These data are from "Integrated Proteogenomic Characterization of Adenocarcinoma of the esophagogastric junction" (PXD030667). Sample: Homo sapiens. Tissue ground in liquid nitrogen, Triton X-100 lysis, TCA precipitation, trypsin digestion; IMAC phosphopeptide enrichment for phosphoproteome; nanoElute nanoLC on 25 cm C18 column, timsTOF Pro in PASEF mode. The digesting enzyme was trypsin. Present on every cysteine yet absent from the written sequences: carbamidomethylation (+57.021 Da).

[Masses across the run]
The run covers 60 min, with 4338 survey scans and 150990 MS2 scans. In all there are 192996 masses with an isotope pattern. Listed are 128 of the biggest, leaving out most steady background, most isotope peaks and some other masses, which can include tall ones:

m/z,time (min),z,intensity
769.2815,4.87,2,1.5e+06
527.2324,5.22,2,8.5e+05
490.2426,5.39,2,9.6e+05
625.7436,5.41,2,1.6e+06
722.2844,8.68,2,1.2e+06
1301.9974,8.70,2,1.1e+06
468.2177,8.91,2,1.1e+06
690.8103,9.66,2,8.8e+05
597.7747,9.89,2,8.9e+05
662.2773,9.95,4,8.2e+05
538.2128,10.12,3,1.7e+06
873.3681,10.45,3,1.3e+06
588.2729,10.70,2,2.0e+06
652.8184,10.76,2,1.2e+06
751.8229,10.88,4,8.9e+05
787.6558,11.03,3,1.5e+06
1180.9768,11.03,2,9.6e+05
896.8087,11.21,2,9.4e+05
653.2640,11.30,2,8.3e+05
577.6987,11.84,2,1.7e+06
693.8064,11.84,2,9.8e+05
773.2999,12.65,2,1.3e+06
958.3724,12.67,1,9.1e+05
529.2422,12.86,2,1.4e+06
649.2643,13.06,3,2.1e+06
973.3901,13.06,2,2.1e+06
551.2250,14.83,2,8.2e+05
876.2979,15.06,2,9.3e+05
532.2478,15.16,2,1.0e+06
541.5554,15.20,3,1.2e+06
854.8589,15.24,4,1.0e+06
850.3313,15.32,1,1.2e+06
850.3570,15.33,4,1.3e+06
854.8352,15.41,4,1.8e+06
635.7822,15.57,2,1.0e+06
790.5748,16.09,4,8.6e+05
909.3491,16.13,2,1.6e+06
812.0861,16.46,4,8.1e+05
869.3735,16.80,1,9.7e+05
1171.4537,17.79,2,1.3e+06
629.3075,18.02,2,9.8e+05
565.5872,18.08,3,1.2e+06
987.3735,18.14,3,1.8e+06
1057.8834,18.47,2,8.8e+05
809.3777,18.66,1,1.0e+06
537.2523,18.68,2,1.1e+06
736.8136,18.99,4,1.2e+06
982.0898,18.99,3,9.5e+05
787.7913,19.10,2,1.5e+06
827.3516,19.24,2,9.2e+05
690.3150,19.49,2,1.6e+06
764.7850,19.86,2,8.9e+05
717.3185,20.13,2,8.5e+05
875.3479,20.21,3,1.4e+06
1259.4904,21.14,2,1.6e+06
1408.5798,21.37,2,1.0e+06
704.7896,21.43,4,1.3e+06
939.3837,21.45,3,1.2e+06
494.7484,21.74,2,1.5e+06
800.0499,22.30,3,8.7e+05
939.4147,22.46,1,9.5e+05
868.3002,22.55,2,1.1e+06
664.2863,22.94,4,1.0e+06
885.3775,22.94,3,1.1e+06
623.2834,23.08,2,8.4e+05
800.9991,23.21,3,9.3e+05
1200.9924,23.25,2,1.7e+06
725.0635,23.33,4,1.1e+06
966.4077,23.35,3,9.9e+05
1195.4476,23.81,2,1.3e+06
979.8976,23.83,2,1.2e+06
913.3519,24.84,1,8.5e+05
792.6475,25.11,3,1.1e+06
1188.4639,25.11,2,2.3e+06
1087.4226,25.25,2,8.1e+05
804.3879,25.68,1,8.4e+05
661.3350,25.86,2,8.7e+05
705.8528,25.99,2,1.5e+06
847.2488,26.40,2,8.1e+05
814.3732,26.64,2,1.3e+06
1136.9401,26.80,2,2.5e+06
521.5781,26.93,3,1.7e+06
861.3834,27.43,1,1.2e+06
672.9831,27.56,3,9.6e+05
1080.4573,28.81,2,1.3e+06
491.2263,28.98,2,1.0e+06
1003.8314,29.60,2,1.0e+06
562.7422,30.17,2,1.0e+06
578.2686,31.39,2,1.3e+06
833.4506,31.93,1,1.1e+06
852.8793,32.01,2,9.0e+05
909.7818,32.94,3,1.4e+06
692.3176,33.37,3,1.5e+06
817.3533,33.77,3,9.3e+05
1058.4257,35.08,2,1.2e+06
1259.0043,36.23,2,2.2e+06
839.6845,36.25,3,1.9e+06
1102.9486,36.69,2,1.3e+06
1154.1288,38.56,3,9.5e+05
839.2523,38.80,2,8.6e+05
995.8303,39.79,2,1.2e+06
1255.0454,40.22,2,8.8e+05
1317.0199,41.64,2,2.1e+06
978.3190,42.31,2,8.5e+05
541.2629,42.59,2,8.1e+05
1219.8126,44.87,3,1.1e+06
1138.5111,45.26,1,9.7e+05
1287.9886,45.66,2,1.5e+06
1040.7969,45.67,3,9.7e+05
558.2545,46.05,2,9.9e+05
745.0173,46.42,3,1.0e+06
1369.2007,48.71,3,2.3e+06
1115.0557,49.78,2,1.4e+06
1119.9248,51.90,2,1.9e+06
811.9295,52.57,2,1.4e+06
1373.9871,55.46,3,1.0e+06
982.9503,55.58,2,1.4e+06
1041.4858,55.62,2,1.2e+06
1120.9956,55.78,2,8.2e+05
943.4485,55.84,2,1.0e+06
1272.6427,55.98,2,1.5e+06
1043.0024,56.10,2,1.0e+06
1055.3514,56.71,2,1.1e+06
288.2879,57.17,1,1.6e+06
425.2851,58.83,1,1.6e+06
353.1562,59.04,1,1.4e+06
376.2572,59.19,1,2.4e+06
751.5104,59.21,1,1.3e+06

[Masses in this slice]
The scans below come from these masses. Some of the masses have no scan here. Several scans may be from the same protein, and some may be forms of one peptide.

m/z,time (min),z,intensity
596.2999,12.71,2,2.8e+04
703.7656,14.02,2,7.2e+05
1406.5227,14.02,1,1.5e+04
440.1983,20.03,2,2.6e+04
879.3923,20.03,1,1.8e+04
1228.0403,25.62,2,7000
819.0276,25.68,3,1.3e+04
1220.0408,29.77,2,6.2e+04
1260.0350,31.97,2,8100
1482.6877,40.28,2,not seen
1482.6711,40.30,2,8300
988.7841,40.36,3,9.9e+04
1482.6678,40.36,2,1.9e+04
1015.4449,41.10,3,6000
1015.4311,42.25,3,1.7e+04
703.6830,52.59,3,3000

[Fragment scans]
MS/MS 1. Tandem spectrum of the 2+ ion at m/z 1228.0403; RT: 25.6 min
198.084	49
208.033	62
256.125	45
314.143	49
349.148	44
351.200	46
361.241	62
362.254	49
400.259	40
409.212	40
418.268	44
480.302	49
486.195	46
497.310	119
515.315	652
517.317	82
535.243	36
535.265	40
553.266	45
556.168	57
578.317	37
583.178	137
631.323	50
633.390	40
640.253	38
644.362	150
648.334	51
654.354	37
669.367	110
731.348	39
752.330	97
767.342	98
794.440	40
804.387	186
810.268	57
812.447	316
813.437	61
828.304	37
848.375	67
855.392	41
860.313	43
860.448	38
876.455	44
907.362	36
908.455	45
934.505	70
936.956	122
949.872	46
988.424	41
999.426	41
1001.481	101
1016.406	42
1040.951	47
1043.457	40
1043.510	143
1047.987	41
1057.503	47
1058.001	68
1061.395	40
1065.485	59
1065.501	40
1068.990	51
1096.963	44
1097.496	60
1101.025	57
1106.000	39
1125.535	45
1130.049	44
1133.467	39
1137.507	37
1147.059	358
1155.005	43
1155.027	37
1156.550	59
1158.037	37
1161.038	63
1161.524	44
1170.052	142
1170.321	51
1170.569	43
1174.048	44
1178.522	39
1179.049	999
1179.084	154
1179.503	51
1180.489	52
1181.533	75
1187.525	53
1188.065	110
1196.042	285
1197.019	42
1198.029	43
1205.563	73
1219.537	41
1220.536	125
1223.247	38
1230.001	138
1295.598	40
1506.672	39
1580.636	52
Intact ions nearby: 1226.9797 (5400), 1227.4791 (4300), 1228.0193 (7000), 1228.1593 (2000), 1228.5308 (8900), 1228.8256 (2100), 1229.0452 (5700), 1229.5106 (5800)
Suggested sequence: T[Phospho]GSQEGTSM[Oxidation]EGSRPAAPAEPGTLK 0.70 or TGS[Phospho]QEGTSM[Oxidation]EGSRPAAPAEPGTLK 0.20
Too few site-determining ions to place the modification firmly.
Ions assigned (first sequence): 361.241: y3; 418.268: y4; 515.315: y5; 644.362: y6; 812.447: y8; 908.455: y18++; 936.956: y19++; 1001.481: y20++; 1065.501: y21++; 583.178: b5; 1155.005: b23++; 400.259: y4-H2O; 497.310: y5-H2O; 794.440: y8-H2O; 876.455: y18-CH4SO++; 810.268: b8-H2O; 1106.000: b23-H3PO4++; 1179.049: precursor-H3PO4++; 1196.042: precursor-CH4SO++; 1219.537: precursor-NH3++; 553.266: internal PAEPGT

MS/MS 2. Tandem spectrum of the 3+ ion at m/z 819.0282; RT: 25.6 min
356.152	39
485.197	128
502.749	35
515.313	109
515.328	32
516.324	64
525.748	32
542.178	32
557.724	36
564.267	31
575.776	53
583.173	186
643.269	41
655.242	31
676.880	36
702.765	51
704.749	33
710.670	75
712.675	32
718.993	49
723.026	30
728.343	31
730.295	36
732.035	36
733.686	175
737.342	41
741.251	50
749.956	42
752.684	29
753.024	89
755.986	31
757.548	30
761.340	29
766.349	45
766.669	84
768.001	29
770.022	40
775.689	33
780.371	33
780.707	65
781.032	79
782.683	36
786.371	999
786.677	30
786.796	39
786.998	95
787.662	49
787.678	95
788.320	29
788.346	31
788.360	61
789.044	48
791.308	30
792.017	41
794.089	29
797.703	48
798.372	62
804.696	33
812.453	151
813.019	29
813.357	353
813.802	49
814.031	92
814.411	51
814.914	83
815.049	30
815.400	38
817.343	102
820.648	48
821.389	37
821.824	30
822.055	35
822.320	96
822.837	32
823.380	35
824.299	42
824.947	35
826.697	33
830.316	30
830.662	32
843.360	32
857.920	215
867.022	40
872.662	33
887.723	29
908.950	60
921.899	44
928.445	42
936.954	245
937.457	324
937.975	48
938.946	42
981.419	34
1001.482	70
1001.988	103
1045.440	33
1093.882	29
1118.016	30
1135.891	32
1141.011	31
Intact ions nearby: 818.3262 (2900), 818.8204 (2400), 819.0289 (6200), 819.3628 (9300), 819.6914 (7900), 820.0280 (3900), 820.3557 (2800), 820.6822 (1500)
Suggested sequence: T[Phospho]GSQEGTSM[Oxidation]EGSRPAAPAEPGTLK 0.50 or TGS[Phospho]QEGTSM[Oxidation]EGSRPAAPAEPGTLK 0.40
Too few site-determining ions to place the modification firmly.
Ions assigned (first sequence): 515.313: y5; 812.453: y8; 814.411: y16++; 857.920: y17++; 936.954: y19++; 1001.482: y20++; 710.670: y21+++; 583.173: b5; 741.251: b7; 702.765: b13++; 786.796: b15++; 822.320: b16++; 928.445: y19-NH3++; 356.152: b4-H3PO4; 485.197: b5-H3PO4; 643.269: b7-H3PO4; 730.295: b8-H3PO4; 813.802: b16-NH3++; 921.899: b19-H3PO4++; 786.371: precursor-H3PO4+++; 813.019: precursor-H2O+++; 813.357: precursor-NH3+++; 814.914: y16++ iso1; 937.457: y19++ iso1; 1001.988: y20++ iso1

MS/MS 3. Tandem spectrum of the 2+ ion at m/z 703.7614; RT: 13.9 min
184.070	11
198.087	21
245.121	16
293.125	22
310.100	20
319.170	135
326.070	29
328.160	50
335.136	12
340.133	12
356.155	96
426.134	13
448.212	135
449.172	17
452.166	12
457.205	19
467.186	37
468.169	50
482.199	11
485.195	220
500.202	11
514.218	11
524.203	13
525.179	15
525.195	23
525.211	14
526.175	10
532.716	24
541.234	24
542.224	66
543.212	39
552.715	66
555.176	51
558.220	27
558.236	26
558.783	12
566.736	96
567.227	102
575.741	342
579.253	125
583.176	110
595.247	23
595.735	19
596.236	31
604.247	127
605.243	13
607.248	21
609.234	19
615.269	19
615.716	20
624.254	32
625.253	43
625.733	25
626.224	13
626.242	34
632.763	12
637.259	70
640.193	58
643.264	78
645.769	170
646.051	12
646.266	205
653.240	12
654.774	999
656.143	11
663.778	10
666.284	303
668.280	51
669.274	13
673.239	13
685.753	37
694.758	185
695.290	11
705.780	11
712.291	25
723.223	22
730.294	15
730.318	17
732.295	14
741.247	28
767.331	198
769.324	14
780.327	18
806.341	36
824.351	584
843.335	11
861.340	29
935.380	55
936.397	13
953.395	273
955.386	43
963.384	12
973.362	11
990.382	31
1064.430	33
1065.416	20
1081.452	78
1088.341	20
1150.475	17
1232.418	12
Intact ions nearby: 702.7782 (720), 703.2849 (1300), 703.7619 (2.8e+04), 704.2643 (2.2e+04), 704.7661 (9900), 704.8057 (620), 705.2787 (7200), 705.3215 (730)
Suggested sequence: TGS[Phospho]QEGTSMEGSR 0.95
Ions assigned: 319.170: y3; 448.212: y4; 579.253: y5; 666.284: y6; 767.331: y7; 824.351: y8; 953.395: y9; 1081.452: y10; 541.234: y10++; 653.240: y12++; 326.070: b3; 583.176: b5; 640.193: b6; 741.247: b7; 1088.341: b10; 1232.418: b12; 245.121: y2-NH3; 806.341: y8-H2O; 935.380: y9-H2O; 1064.430: y10-NH3; 532.716: y10-NH3++; 1150.475: y11-H3PO4; 575.741: y11-H3PO4++; 615.716: y11-H2O++; 604.247: y12-H3PO4++; 356.155: b4-H3PO4; 485.195: b5-H3PO4; 542.224: b6-H3PO4; 643.264: b7-H3PO4; 723.223: b7-H2O; 730.294: b8-H3PO4; 861.340: b9-H3PO4; 990.382: b10-H3PO4; 555.176: a5; 654.774: precursor-H3PO4++; 694.758: precursor-H2O++

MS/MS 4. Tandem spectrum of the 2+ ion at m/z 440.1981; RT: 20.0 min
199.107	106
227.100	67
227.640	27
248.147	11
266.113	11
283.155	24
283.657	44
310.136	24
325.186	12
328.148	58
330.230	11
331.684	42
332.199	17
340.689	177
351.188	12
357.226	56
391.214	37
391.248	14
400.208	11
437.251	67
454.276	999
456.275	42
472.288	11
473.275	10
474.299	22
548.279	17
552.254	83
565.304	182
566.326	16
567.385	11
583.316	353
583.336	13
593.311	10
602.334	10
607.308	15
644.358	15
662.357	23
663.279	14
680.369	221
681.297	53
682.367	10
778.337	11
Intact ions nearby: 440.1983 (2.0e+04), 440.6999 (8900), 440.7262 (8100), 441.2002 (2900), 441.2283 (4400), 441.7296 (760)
Suggested sequence: TPEPLS[Phospho]R 0.99
Ions assigned: 552.254: y4; 681.297: y5; 778.337: y6; 199.107: b2; 328.148: b3; 357.226: y3-H3PO4; 454.276: y4-H3PO4; 227.640: y4-H3PO4++; 583.316: y5-H3PO4; 663.279: y5-H2O; 680.369: y6-H3PO4; 340.689: y6-H3PO4++; 310.136: b3-H2O; 607.308: b6-H3PO4; 391.214: precursor-H3PO4++; 227.100: internal PE

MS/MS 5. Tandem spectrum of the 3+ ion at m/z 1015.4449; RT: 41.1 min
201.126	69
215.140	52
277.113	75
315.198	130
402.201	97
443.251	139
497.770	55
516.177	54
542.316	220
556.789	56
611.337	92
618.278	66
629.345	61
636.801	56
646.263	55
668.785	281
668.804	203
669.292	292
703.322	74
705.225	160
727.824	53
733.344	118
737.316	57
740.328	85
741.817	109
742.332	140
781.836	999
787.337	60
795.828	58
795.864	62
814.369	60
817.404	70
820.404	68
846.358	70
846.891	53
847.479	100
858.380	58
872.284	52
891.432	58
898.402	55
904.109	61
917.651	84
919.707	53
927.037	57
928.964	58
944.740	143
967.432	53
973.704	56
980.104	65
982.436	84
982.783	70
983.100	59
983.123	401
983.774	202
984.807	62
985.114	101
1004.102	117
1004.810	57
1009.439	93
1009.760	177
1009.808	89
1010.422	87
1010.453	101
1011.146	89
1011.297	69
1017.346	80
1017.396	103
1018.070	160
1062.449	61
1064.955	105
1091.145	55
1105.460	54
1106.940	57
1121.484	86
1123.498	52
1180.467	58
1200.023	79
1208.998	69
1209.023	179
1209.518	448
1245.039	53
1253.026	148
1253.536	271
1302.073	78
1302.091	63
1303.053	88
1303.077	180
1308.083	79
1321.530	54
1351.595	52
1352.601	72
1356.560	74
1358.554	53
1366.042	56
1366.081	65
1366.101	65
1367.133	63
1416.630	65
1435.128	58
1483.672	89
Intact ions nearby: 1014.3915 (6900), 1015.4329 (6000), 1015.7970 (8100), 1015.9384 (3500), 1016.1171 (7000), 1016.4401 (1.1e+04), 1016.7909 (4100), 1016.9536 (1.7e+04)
Suggested sequence: SQVSEDGTLRS[Phospho]LEPEPQQS[Phospho]LEDGSPAK 0.55 or SQVSEDGT[Phospho]LRSLEPEPQQS[Phospho]LEDGSPAK 0.20 or S[Phospho]QVSEDGTLRSLEPEPQQS[Phospho]LEDGSPAK 0.10
Too few site-determining ions to place the modification firmly.
Ions assigned (first sequence): 315.198: y3; 703.322: y7; 668.785: y12++; 781.836: y14++; 846.358: y15++; 1200.023: y21++; 402.201: b4; 646.263: b6; 741.817: b13++; 967.432: b17++; 201.126: y2-NH3; 1366.101: y25-H3PO4++; 1356.560: b24-H2O++; 982.783: precursor-H3PO4+++; 1009.439: precursor-H2O+++; 1009.760: precursor-NH3+++; 669.292: y12++ iso1

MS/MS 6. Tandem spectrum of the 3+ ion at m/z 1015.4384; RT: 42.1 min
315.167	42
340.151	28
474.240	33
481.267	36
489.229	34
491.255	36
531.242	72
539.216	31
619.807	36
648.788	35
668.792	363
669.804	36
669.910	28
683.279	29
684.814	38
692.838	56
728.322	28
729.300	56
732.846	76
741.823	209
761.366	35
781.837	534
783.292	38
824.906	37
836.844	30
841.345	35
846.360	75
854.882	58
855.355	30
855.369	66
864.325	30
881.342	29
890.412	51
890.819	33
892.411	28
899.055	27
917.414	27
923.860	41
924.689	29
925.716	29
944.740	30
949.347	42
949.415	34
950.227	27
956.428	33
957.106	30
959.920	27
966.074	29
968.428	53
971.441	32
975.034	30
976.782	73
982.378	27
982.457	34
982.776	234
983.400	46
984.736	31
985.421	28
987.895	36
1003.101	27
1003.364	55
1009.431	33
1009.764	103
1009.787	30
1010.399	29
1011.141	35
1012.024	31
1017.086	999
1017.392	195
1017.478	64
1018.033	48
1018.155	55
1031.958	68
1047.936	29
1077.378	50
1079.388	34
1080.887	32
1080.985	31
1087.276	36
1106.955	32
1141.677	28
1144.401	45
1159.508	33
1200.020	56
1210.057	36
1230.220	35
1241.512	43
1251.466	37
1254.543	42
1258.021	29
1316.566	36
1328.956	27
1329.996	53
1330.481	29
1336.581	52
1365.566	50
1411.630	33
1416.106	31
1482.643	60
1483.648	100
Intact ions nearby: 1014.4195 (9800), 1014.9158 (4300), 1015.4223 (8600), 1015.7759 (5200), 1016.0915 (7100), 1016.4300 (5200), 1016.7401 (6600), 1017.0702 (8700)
Suggested sequence: SQVSEDGTLRS[Phospho]LEPEPQQSLEDGS[Phospho]PAK 0.70 or SQVSEDGT[Phospho]LRSLEPEPQQSLEDGS[Phospho]PAK 0.15
Too few site-determining ions to place the modification firmly.
Ions assigned (first sequence): 539.216: y5; 783.292: y7; 983.400: y9; 1336.581: y12; 668.792: y12++; 781.837: y14++; 846.360: y15++; 1200.020: y21++; 315.167: b3; 531.242: b5; 917.414: b9; 1482.643: b13; 741.823: b13++; 854.882: b15++; 1365.566: b24++; 619.807: y12-H3PO4++; 732.846: y14-H3PO4++; 692.838: b13-H3PO4++; 982.457: b18-H3PO4++; 1316.566: b24-H3PO4++; 982.776: precursor-H3PO4+++; 1009.431: precursor-H2O+++; 1009.764: precursor-NH3+++; 1483.648: b13 iso1

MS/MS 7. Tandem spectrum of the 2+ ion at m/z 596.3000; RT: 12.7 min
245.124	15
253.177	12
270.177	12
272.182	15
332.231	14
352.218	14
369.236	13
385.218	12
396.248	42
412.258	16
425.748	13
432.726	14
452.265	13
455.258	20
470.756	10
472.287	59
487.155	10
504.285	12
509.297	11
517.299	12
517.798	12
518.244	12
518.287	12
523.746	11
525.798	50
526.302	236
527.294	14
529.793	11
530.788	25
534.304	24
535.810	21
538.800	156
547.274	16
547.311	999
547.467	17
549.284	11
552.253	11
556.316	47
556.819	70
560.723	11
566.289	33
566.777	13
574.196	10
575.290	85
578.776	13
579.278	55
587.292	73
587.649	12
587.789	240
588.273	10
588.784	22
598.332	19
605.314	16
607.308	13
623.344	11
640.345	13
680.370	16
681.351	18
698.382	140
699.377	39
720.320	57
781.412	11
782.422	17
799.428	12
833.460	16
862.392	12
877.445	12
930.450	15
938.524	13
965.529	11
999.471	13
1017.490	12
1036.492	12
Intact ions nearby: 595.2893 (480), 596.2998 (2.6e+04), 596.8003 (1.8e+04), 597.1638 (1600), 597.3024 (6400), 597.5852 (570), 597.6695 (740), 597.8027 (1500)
Suggested sequence: RRT[Phospho]PEPLSR 0.99
Ions assigned: 472.287: y4; 698.382: y6; 518.244: y8++; 720.320: b5; 930.450: b7; 1017.490: b8; 245.124: y2-NH3; 455.258: y4-NH3; 680.370: y6-H2O; 681.351: y6-NH3; 781.412: y7-H3PO4; 396.248: b3-H3PO4; 999.471: b8-H2O; 547.311: precursor-H3PO4++; 587.292: precursor-H2O++; 587.789: precursor-NH3++

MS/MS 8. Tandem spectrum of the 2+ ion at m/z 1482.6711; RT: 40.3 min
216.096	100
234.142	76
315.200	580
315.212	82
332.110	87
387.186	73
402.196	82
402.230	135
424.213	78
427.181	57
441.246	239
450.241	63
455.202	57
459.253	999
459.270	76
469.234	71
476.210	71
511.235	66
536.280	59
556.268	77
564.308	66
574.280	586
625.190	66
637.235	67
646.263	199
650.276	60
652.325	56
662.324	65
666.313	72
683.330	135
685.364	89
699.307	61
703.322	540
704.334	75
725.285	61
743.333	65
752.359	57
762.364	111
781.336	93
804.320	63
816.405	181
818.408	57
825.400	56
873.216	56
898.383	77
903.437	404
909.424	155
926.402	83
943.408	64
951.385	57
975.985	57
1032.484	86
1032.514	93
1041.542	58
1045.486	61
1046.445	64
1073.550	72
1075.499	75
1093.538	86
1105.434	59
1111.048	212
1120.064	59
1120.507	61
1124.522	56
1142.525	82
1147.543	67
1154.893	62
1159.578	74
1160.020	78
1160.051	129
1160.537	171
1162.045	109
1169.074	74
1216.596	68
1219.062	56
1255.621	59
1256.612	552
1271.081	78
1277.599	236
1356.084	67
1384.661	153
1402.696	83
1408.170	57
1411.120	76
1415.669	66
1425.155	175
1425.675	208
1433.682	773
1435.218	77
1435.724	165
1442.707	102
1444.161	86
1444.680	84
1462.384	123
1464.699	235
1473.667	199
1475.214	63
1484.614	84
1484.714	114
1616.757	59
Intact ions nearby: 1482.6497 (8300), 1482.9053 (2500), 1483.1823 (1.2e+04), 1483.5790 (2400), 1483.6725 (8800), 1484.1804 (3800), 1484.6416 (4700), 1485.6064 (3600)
Suggested sequence: SQVSEDGTLRS[Phospho]LEPEPQQSLEDGSPAK 0.90 or SQVSEDGT[Phospho]LRSLEPEPQQSLEDGSPAK 0.05
Too few site-determining ions to place the modification firmly.
Ions assigned (first sequence): 315.200: y3; 402.230: y4; 459.253: y5; 574.280: y6; 703.322: y7; 816.405: y8; 903.437: y9; 1256.612: y12; 216.096: b2; 402.196: b4; 646.263: b6; 441.246: y5-H2O; 556.268: y6-H2O; 1464.699: y14-H2O; 1111.048: y21-H3PO4++; 1255.621: b12-H3PO4; 1384.661: b13-H3PO4; 781.336: b14-H2O++; 1433.682: precursor-H3PO4++; 1473.667: precursor-H2O++; 387.186: internal DGTL; 683.330: internal PQQSLE

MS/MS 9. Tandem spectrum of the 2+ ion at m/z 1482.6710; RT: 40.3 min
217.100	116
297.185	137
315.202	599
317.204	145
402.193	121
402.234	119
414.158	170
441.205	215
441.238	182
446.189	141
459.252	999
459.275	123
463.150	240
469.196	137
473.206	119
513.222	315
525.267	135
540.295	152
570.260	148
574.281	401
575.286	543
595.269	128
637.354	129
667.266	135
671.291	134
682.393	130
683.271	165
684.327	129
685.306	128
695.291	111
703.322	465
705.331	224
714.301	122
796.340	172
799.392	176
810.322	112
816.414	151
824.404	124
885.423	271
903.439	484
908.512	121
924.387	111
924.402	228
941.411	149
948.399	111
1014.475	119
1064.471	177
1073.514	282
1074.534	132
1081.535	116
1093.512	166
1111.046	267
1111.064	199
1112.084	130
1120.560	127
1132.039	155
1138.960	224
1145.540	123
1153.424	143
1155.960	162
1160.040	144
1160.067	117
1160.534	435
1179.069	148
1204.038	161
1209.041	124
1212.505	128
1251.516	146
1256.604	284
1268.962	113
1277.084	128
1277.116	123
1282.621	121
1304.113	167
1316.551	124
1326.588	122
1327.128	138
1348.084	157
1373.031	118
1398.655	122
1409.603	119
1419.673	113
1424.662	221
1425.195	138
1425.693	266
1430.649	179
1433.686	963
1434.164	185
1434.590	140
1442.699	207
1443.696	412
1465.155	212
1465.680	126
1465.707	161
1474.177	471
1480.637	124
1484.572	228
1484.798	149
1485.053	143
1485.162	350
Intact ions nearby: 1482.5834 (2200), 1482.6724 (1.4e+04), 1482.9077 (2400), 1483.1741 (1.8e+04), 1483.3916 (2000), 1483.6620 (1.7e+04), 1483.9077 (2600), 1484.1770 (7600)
The same precursor as scan 8 and at about the same time. The peaks in common include that scan's y3, y4, y5, y6, y7, y8, y9 and y12.
Suggested sequence: SQVSEDGTLRS[Phospho]LEPEPQQSLEDGSPAK 0.75 or S[Phospho]QVSEDGTLRSLEPEPQQSLEDGSPAK 0.15
Too few site-determining ions to place the modification firmly.
Ions assigned (first sequence): 315.202: y3; 402.234: y4; 459.252: y5; 574.281: y6; 703.322: y7; 816.414: y8; 903.439: y9; 1256.604: y12; 1160.040: y21++; 402.193: b4; 1073.514: b10; 1409.603: b26++; 441.238: y5-H2O; 685.306: y7-H2O; 799.392: y8-NH3; 885.423: y9-H2O; 1014.475: y10-NH3; 684.327: y13-H2O++; 1465.680: y14-NH3; 1111.064: y21-H3PO4++; 1209.041: y22-NH3++; 1430.649: y26-NH3++; 513.222: b5-H2O; 1316.551: b24-H2O++; 1433.686: precursor-H3PO4++; 1474.177: precursor-NH3++; 441.205: internal PQQS

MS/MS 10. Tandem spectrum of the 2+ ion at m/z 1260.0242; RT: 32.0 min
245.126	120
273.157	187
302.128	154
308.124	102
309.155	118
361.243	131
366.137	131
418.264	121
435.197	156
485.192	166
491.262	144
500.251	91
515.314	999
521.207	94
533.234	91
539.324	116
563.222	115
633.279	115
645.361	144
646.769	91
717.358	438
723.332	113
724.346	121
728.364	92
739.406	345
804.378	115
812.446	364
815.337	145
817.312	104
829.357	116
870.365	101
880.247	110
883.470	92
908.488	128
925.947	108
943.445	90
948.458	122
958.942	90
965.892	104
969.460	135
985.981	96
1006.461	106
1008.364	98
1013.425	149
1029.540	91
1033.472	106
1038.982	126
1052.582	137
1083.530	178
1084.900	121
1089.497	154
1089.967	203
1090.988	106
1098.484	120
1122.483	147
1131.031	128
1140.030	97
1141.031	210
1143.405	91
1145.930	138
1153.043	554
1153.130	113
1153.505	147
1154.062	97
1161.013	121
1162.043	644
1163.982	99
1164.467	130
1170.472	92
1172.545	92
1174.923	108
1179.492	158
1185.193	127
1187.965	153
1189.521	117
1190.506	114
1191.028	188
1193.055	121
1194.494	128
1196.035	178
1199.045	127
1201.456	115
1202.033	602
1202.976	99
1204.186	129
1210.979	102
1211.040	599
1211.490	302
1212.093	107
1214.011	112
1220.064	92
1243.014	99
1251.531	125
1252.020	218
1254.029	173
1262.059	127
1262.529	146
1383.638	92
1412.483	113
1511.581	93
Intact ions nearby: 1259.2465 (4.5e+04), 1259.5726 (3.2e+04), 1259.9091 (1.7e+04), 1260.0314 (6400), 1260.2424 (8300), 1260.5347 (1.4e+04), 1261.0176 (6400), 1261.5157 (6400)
Suggested sequence: T[Phospho]GSQEGTSMEGS[Phospho]RPAAPAEPGTLK 0.45 or T[Phospho]GSQEGTS[Phospho]MEGSRPAAPAEPGTLK 0.20 or T[Phospho]GSQEGT[Phospho]SMEGSRPAAPAEPGTLK 0.05 or T[Phospho]GS[Phospho]QEGTSMEGSRPAAPAEPGTLK 0.05
Too few site-determining ions to place the modification firmly.
Ions assigned (first sequence): 361.243: y3; 418.264: y4; 515.314: y5; 812.446: y8; 1033.472: y20++; 1141.031: y22++; 1161.013: y23-NH3++; 485.192: b5-H3PO4; 1211.040: precursor-H3PO4++; 1251.531: precursor-NH3++

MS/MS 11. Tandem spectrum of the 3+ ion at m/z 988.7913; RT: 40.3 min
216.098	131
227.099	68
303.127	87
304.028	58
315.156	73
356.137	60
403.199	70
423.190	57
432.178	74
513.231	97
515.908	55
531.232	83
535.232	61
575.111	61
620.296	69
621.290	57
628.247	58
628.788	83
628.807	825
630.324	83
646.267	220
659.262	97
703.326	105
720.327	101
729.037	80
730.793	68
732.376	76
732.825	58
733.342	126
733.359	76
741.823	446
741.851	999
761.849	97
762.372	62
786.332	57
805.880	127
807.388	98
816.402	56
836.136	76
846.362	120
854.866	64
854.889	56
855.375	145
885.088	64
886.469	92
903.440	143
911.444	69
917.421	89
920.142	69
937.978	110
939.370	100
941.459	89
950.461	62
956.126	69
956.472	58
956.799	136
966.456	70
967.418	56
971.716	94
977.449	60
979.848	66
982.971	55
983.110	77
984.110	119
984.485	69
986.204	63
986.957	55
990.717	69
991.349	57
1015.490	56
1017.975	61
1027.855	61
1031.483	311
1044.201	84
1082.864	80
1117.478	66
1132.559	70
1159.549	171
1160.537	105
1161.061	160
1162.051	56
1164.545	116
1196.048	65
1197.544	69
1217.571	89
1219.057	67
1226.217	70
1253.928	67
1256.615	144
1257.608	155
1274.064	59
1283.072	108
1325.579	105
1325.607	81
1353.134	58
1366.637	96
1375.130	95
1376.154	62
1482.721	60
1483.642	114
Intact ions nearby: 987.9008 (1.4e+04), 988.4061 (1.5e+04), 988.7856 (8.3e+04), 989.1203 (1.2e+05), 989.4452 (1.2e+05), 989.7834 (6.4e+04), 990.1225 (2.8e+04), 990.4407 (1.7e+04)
Suggested sequence: SQVSEDGTLRS[Phospho]LEPEPQQSLEDGSPAK 0.45 or SQVSEDGT[Phospho]LRSLEPEPQQSLEDGSPAK 0.40 or SQVS[Phospho]EDGTLRSLEPEPQQSLEDGSPAK 0.10
Too few site-determining ions to place the modification firmly.
Ions assigned (first sequence): 703.326: y7; 816.402: y8; 903.440: y9; 1031.483: y10; 1159.549: y11; 1256.615: y12; 628.807: y12++; 1482.721: y14; 741.851: y14++; 1217.571: y22++; 1325.607: y24++; 1375.130: y25++; 216.098: b2; 531.232: b5; 646.267: b6; 917.421: b9; 741.823: b13++; 854.866: b15++; 967.418: b17++; 1196.048: b21++; 1325.579: b24++; 620.296: y12-NH3++; 733.342: y14-NH3++; 1366.637: y25-NH3++; 513.231: b5-H2O; 628.247: b6-H2O; 786.332: b8-H2O; 732.825: b13-H2O++; 805.880: b15-H3PO4++; 846.362: b15-NH3++; 956.126: precursor-H3PO4+++; 983.110: precursor-NH3+++; 1257.608: y12 iso1

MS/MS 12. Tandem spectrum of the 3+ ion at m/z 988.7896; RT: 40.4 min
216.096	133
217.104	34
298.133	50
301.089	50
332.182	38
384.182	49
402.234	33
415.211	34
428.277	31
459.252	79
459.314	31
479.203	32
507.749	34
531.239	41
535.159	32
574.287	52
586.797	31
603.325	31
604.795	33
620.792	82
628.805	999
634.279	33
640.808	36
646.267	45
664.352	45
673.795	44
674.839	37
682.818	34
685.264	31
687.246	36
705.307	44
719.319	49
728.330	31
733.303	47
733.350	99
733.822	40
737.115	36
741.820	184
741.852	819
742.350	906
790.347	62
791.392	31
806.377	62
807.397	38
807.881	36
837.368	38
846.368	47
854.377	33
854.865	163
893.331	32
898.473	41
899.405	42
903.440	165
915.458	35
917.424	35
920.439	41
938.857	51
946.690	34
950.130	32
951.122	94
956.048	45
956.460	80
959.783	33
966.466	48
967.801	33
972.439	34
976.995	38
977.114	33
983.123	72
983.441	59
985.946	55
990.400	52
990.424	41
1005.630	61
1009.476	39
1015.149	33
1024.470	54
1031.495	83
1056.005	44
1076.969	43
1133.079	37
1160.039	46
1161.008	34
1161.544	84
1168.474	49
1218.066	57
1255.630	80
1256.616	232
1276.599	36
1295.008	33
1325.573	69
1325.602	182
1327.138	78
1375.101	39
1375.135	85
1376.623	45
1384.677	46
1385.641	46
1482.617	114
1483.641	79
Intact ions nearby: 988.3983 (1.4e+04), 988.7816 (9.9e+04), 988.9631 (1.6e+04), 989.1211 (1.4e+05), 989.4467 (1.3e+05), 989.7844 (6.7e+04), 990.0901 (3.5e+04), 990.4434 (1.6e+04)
The same neutral mass as scan 8, at another charge and at about the same time. Shared peaks include that scan's b2, b6, y4, y5, y6, y9 and y12.
Suggested sequence: SQVSEDGTLRS[Phospho]LEPEPQQSLEDGSPAK 0.85 or SQVSEDGT[Phospho]LRSLEPEPQQSLEDGSPAK 0.10
Too few site-determining ions to place the modification firmly.
Ions assigned (first sequence): 402.234: y4; 459.252: y5; 574.287: y6; 903.440: y9; 1031.495: y10; 1256.616: y12; 628.805: y12++; 1385.641: y13; 741.852: y14++; 806.377: y15++; 1024.470: y18++; 1160.039: y21++; 1325.602: y24++; 1375.135: y25++; 216.096: b2; 531.239: b5; 646.267: b6; 917.424: b9; 741.820: b13++; 790.347: b14++; 854.865: b15++; 1325.573: b24++; 507.749: y10-NH3++; 733.350: y14-NH3++; 384.182: b4-H2O; 899.405: b9-H2O; 1255.630: b12-H3PO4; 1384.677: b13-H3PO4; 733.303: b13-NH3++; 846.368: b15-NH3++; 1276.599: b24-H3PO4++; 983.123: precursor-NH3+++; 742.350: y14++ iso1

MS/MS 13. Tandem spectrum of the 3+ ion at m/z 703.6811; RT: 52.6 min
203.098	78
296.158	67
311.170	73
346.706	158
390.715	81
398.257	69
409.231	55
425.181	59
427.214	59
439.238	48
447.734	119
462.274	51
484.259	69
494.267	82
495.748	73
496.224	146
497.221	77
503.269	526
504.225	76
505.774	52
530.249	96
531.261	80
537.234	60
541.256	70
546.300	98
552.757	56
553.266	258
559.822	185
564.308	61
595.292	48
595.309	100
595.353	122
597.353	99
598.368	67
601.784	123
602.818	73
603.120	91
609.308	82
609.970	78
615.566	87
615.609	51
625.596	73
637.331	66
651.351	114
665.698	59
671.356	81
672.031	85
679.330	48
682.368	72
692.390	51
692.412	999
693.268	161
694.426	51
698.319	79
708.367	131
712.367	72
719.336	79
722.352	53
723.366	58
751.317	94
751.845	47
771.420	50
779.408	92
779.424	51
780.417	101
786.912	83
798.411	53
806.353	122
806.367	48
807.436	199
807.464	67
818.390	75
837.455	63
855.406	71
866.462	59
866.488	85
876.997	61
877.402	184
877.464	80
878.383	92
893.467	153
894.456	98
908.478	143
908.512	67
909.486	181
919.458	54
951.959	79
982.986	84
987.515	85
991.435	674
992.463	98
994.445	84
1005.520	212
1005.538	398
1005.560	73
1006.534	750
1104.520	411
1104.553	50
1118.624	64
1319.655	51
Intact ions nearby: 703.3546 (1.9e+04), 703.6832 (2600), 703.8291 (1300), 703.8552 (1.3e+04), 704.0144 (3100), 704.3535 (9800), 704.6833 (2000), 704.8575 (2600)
Suggested sequence: S[Phospho]IFHQLANLPTDPPTIHK 0.99
Ions assigned: 595.353: y5; 692.412: y6; 346.706: y6++; 807.436: y7; 908.478: y8; 1005.538: y9; 503.269: y9++; 1118.624: y10; 559.822: y10++; 693.268: b5; 806.353: b6; 877.402: b7; 991.435: b8; 496.224: b8++; 1104.520: b9; 552.757: b9++; 806.367: b14++; 987.515: y9-H2O; 494.267: y9-H2O++; 595.292: b5-H3PO4; 779.424: b7-H3PO4; 893.467: b8-H3PO4; 1006.534: b9-H3PO4; 602.818: b11-H3PO4++; 1319.655: b12-H3PO4; 296.158: internal PPT; 427.214: internal LPTD; 546.300: internal PPTIH

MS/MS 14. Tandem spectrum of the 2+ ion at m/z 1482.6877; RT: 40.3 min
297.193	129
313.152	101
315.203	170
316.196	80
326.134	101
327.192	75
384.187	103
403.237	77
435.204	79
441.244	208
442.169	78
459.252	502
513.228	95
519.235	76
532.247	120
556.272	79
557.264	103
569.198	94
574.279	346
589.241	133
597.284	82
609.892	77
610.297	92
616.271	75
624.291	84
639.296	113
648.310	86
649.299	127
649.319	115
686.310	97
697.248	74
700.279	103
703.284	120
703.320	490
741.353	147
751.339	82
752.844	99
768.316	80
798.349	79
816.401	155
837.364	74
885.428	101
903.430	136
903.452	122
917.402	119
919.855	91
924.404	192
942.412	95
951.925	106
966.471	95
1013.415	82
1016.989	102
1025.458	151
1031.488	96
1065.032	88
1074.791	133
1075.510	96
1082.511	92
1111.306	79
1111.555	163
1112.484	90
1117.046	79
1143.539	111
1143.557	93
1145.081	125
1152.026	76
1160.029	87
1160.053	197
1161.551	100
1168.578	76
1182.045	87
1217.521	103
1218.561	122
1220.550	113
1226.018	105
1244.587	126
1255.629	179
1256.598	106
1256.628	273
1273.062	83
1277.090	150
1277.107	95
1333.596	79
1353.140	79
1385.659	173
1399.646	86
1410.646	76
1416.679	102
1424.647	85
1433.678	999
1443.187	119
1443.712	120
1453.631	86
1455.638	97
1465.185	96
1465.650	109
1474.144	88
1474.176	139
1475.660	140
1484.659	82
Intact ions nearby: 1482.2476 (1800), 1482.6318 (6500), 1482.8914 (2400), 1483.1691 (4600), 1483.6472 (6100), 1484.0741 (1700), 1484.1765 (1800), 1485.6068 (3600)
The same neutral mass as scan 12, at another charge and at about the same time. Shared peaks include that scan's y5, y6, y9, y10, y12, y13 and y21++.
Suggested sequence: SQVSEDGTLRS[Phospho]LEPEPQQSLEDGSPAK 0.55 or S[Phospho]QVSEDGTLRSLEPEPQQSLEDGSPAK 0.30 or SQVSEDGT[Phospho]LRSLEPEPQQSLEDGSPAK 0.10
Too few site-determining ions to place the modification firmly.
Ions assigned (first sequence): 315.203: y3; 459.252: y5; 574.279: y6; 703.320: y7; 816.401: y8; 903.452: y9; 1031.488: y10; 1256.598: y12; 1385.659: y13; 1160.053: y21++; 703.284: b7; 917.402: b9; 441.244: y5-H2O; 556.272: y6-H2O; 557.264: y6-NH3; 686.310: y7-NH3; 885.428: y9-H2O; 1465.650: y14-NH3; 1168.578: y22-H3PO4++; 384.187: b4-H2O; 513.228: b5-H2O; 1255.629: b12-H3PO4; 741.353: b14-H3PO4++; 1082.511: b20-H3PO4++; 1273.062: b23-H2O++; 1433.678: precursor-H3PO4++; 1474.176: precursor-NH3++; 1256.628: b12-H3PO4 iso1

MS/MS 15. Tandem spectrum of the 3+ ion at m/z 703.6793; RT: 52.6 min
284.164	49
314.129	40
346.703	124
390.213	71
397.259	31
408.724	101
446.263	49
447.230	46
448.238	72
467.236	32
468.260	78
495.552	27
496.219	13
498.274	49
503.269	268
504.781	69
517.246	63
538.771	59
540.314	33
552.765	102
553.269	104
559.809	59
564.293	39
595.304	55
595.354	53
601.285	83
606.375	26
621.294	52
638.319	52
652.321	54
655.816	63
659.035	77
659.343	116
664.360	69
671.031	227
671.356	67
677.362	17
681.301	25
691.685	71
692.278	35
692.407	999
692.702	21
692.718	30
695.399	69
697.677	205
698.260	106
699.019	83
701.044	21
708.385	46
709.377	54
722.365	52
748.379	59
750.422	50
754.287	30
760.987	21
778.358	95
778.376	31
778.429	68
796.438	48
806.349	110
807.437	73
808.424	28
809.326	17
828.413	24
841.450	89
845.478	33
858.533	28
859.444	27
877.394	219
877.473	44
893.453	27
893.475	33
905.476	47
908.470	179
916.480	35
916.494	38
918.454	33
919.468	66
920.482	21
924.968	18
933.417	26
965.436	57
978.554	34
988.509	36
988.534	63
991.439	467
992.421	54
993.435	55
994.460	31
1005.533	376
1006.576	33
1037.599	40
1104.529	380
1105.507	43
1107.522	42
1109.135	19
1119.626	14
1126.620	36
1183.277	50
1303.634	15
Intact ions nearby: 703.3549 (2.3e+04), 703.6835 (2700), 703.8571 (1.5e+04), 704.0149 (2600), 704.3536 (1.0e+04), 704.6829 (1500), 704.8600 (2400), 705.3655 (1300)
Same precursor as scan 13 and at about the same time. Recurring here: that scan's y5, y6, y6++, y7, y8, y9, y9++ and y10++.
Suggested sequence: S[Phospho]IFHQLANLPTDPPTIHK 0.99
Ions assigned: 397.259: y3; 595.354: y5; 692.407: y6; 346.703: y6++; 807.437: y7; 908.470: y8; 1005.533: y9; 503.269: y9++; 559.809: y10++; 841.450: y15++; 806.349: b6; 877.394: b7; 991.439: b8; 496.219: b8++; 1104.529: b9; 552.765: b9++; 601.285: b10++; 988.509: y9-NH3; 467.236: b4-H3PO4; 595.304: b5-H3PO4; 708.385: b6-H3PO4; 390.213: b7-H3PO4++; 893.453: b8-H3PO4; 447.230: b8-H3PO4++; 778.358: a6; 671.031: precursor-H3PO4+++; 697.677: precursor-H2O+++; 553.269: b9++ iso1

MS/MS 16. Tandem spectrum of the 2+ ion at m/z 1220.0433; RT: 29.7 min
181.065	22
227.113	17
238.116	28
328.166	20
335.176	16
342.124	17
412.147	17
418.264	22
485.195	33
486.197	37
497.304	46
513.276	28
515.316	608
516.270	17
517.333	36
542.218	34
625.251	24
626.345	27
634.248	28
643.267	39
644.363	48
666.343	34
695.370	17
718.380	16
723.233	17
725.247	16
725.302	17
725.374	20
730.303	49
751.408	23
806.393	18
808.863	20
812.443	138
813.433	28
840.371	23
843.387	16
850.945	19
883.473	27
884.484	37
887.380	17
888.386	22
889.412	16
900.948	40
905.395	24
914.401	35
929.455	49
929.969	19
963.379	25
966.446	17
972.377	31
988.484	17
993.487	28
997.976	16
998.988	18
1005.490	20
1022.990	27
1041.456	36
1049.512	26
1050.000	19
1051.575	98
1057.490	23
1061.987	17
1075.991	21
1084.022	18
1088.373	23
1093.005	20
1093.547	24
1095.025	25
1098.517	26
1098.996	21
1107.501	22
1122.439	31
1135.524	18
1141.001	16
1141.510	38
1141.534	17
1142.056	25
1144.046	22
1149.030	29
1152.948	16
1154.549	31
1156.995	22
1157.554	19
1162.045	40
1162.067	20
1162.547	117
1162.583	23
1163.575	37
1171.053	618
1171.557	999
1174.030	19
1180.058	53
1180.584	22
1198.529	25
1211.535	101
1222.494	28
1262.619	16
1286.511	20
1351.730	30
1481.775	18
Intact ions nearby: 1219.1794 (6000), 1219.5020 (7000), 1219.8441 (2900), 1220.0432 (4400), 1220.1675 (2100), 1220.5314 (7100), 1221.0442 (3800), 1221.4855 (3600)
Suggested sequence: T[Phospho]GSQEGTSMEGSRPAAPAEPGTLK 0.65 or TGS[Phospho]QEGTSMEGSRPAAPAEPGTLK 0.20
Too few site-determining ions to place the modification firmly.
Ions assigned (first sequence): 418.264: y4; 515.316: y5; 644.363: y6; 812.443: y8; 883.473: y9; 1051.575: y11; 1351.730: y14; 993.487: y20++; 1088.373: b10; 497.304: y5-H2O; 626.345: y6-H2O; 485.195: b5-H3PO4; 542.218: b6-H3PO4; 643.267: b7-H3PO4; 723.233: b7-H2O; 730.303: b8-H3PO4; 1041.456: b22-H3PO4++; 1171.053: precursor-H3PO4++; 1211.535: precursor-NH3++; 1171.557: precursor-H3PO4++ iso1

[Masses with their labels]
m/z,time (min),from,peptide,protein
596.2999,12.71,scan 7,RRT[Phospho]PEPLSR,HID1
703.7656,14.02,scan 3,TGS[Phospho]QEGTSMEGSR,HID1
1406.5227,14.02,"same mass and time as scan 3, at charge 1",TGS[Phospho]QEGTSMEGSR,HID1
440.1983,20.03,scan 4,TPEPLS[Phospho]R,HID1
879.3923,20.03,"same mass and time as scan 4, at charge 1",TPEPLS[Phospho]R,HID1
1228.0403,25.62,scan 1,T[Phospho]GSQEGTSM[Oxidation]EGSRPAAPAEPGTLK (site uncertain),HID1
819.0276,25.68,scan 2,T[Phospho]GSQEGTSM[Oxidation]EGSRPAAPAEPGTLK (site uncertain),HID1
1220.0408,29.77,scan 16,T[Phospho]GSQEGTSMEGSRPAAPAEPGTLK (site uncertain),HID1
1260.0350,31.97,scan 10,T[Phospho]GSQEGTSMEGS[Phospho]RPAAPAEPGTLK (only a guess),"HID1, if the peptide is right"
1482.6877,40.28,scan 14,SQVSEDGTLRS[Phospho]LEPEPQQSLEDGSPAK (site uncertain),HID1
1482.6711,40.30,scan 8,SQVSEDGTLRS[Phospho]LEPEPQQSLEDGSPAK (site uncertain),HID1
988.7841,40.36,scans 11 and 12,SQVSEDGTLRS[Phospho]LEPEPQQSLEDGSPAK (site uncertain),HID1
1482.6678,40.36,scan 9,SQVSEDGTLRS[Phospho]LEPEPQQSLEDGSPAK (site uncertain),HID1
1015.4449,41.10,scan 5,SQVSEDGTLRS[Phospho]LEPEPQQS[Phospho]LEDGSPAK (uncertain),"HID1, if the peptide is right"
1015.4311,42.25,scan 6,SQVSEDGTLRS[Phospho]LEPEPQQSLEDGS[Phospho]PAK (site uncertain),HID1
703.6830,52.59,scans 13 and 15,S[Phospho]IFHQLANLPTDPPTIHK,HID1

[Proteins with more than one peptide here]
- Scans 1, 2, 3, 4, 6, 7, 8, 9, 11, 12, 13, 14, 15 and 16: 6 peptides of Protein HID1 (HID1, Q8IV36). These scans cover residues 559-576, 582-614 and 630-656 of its 788 residues. Scans 5 and 10 may belong here too.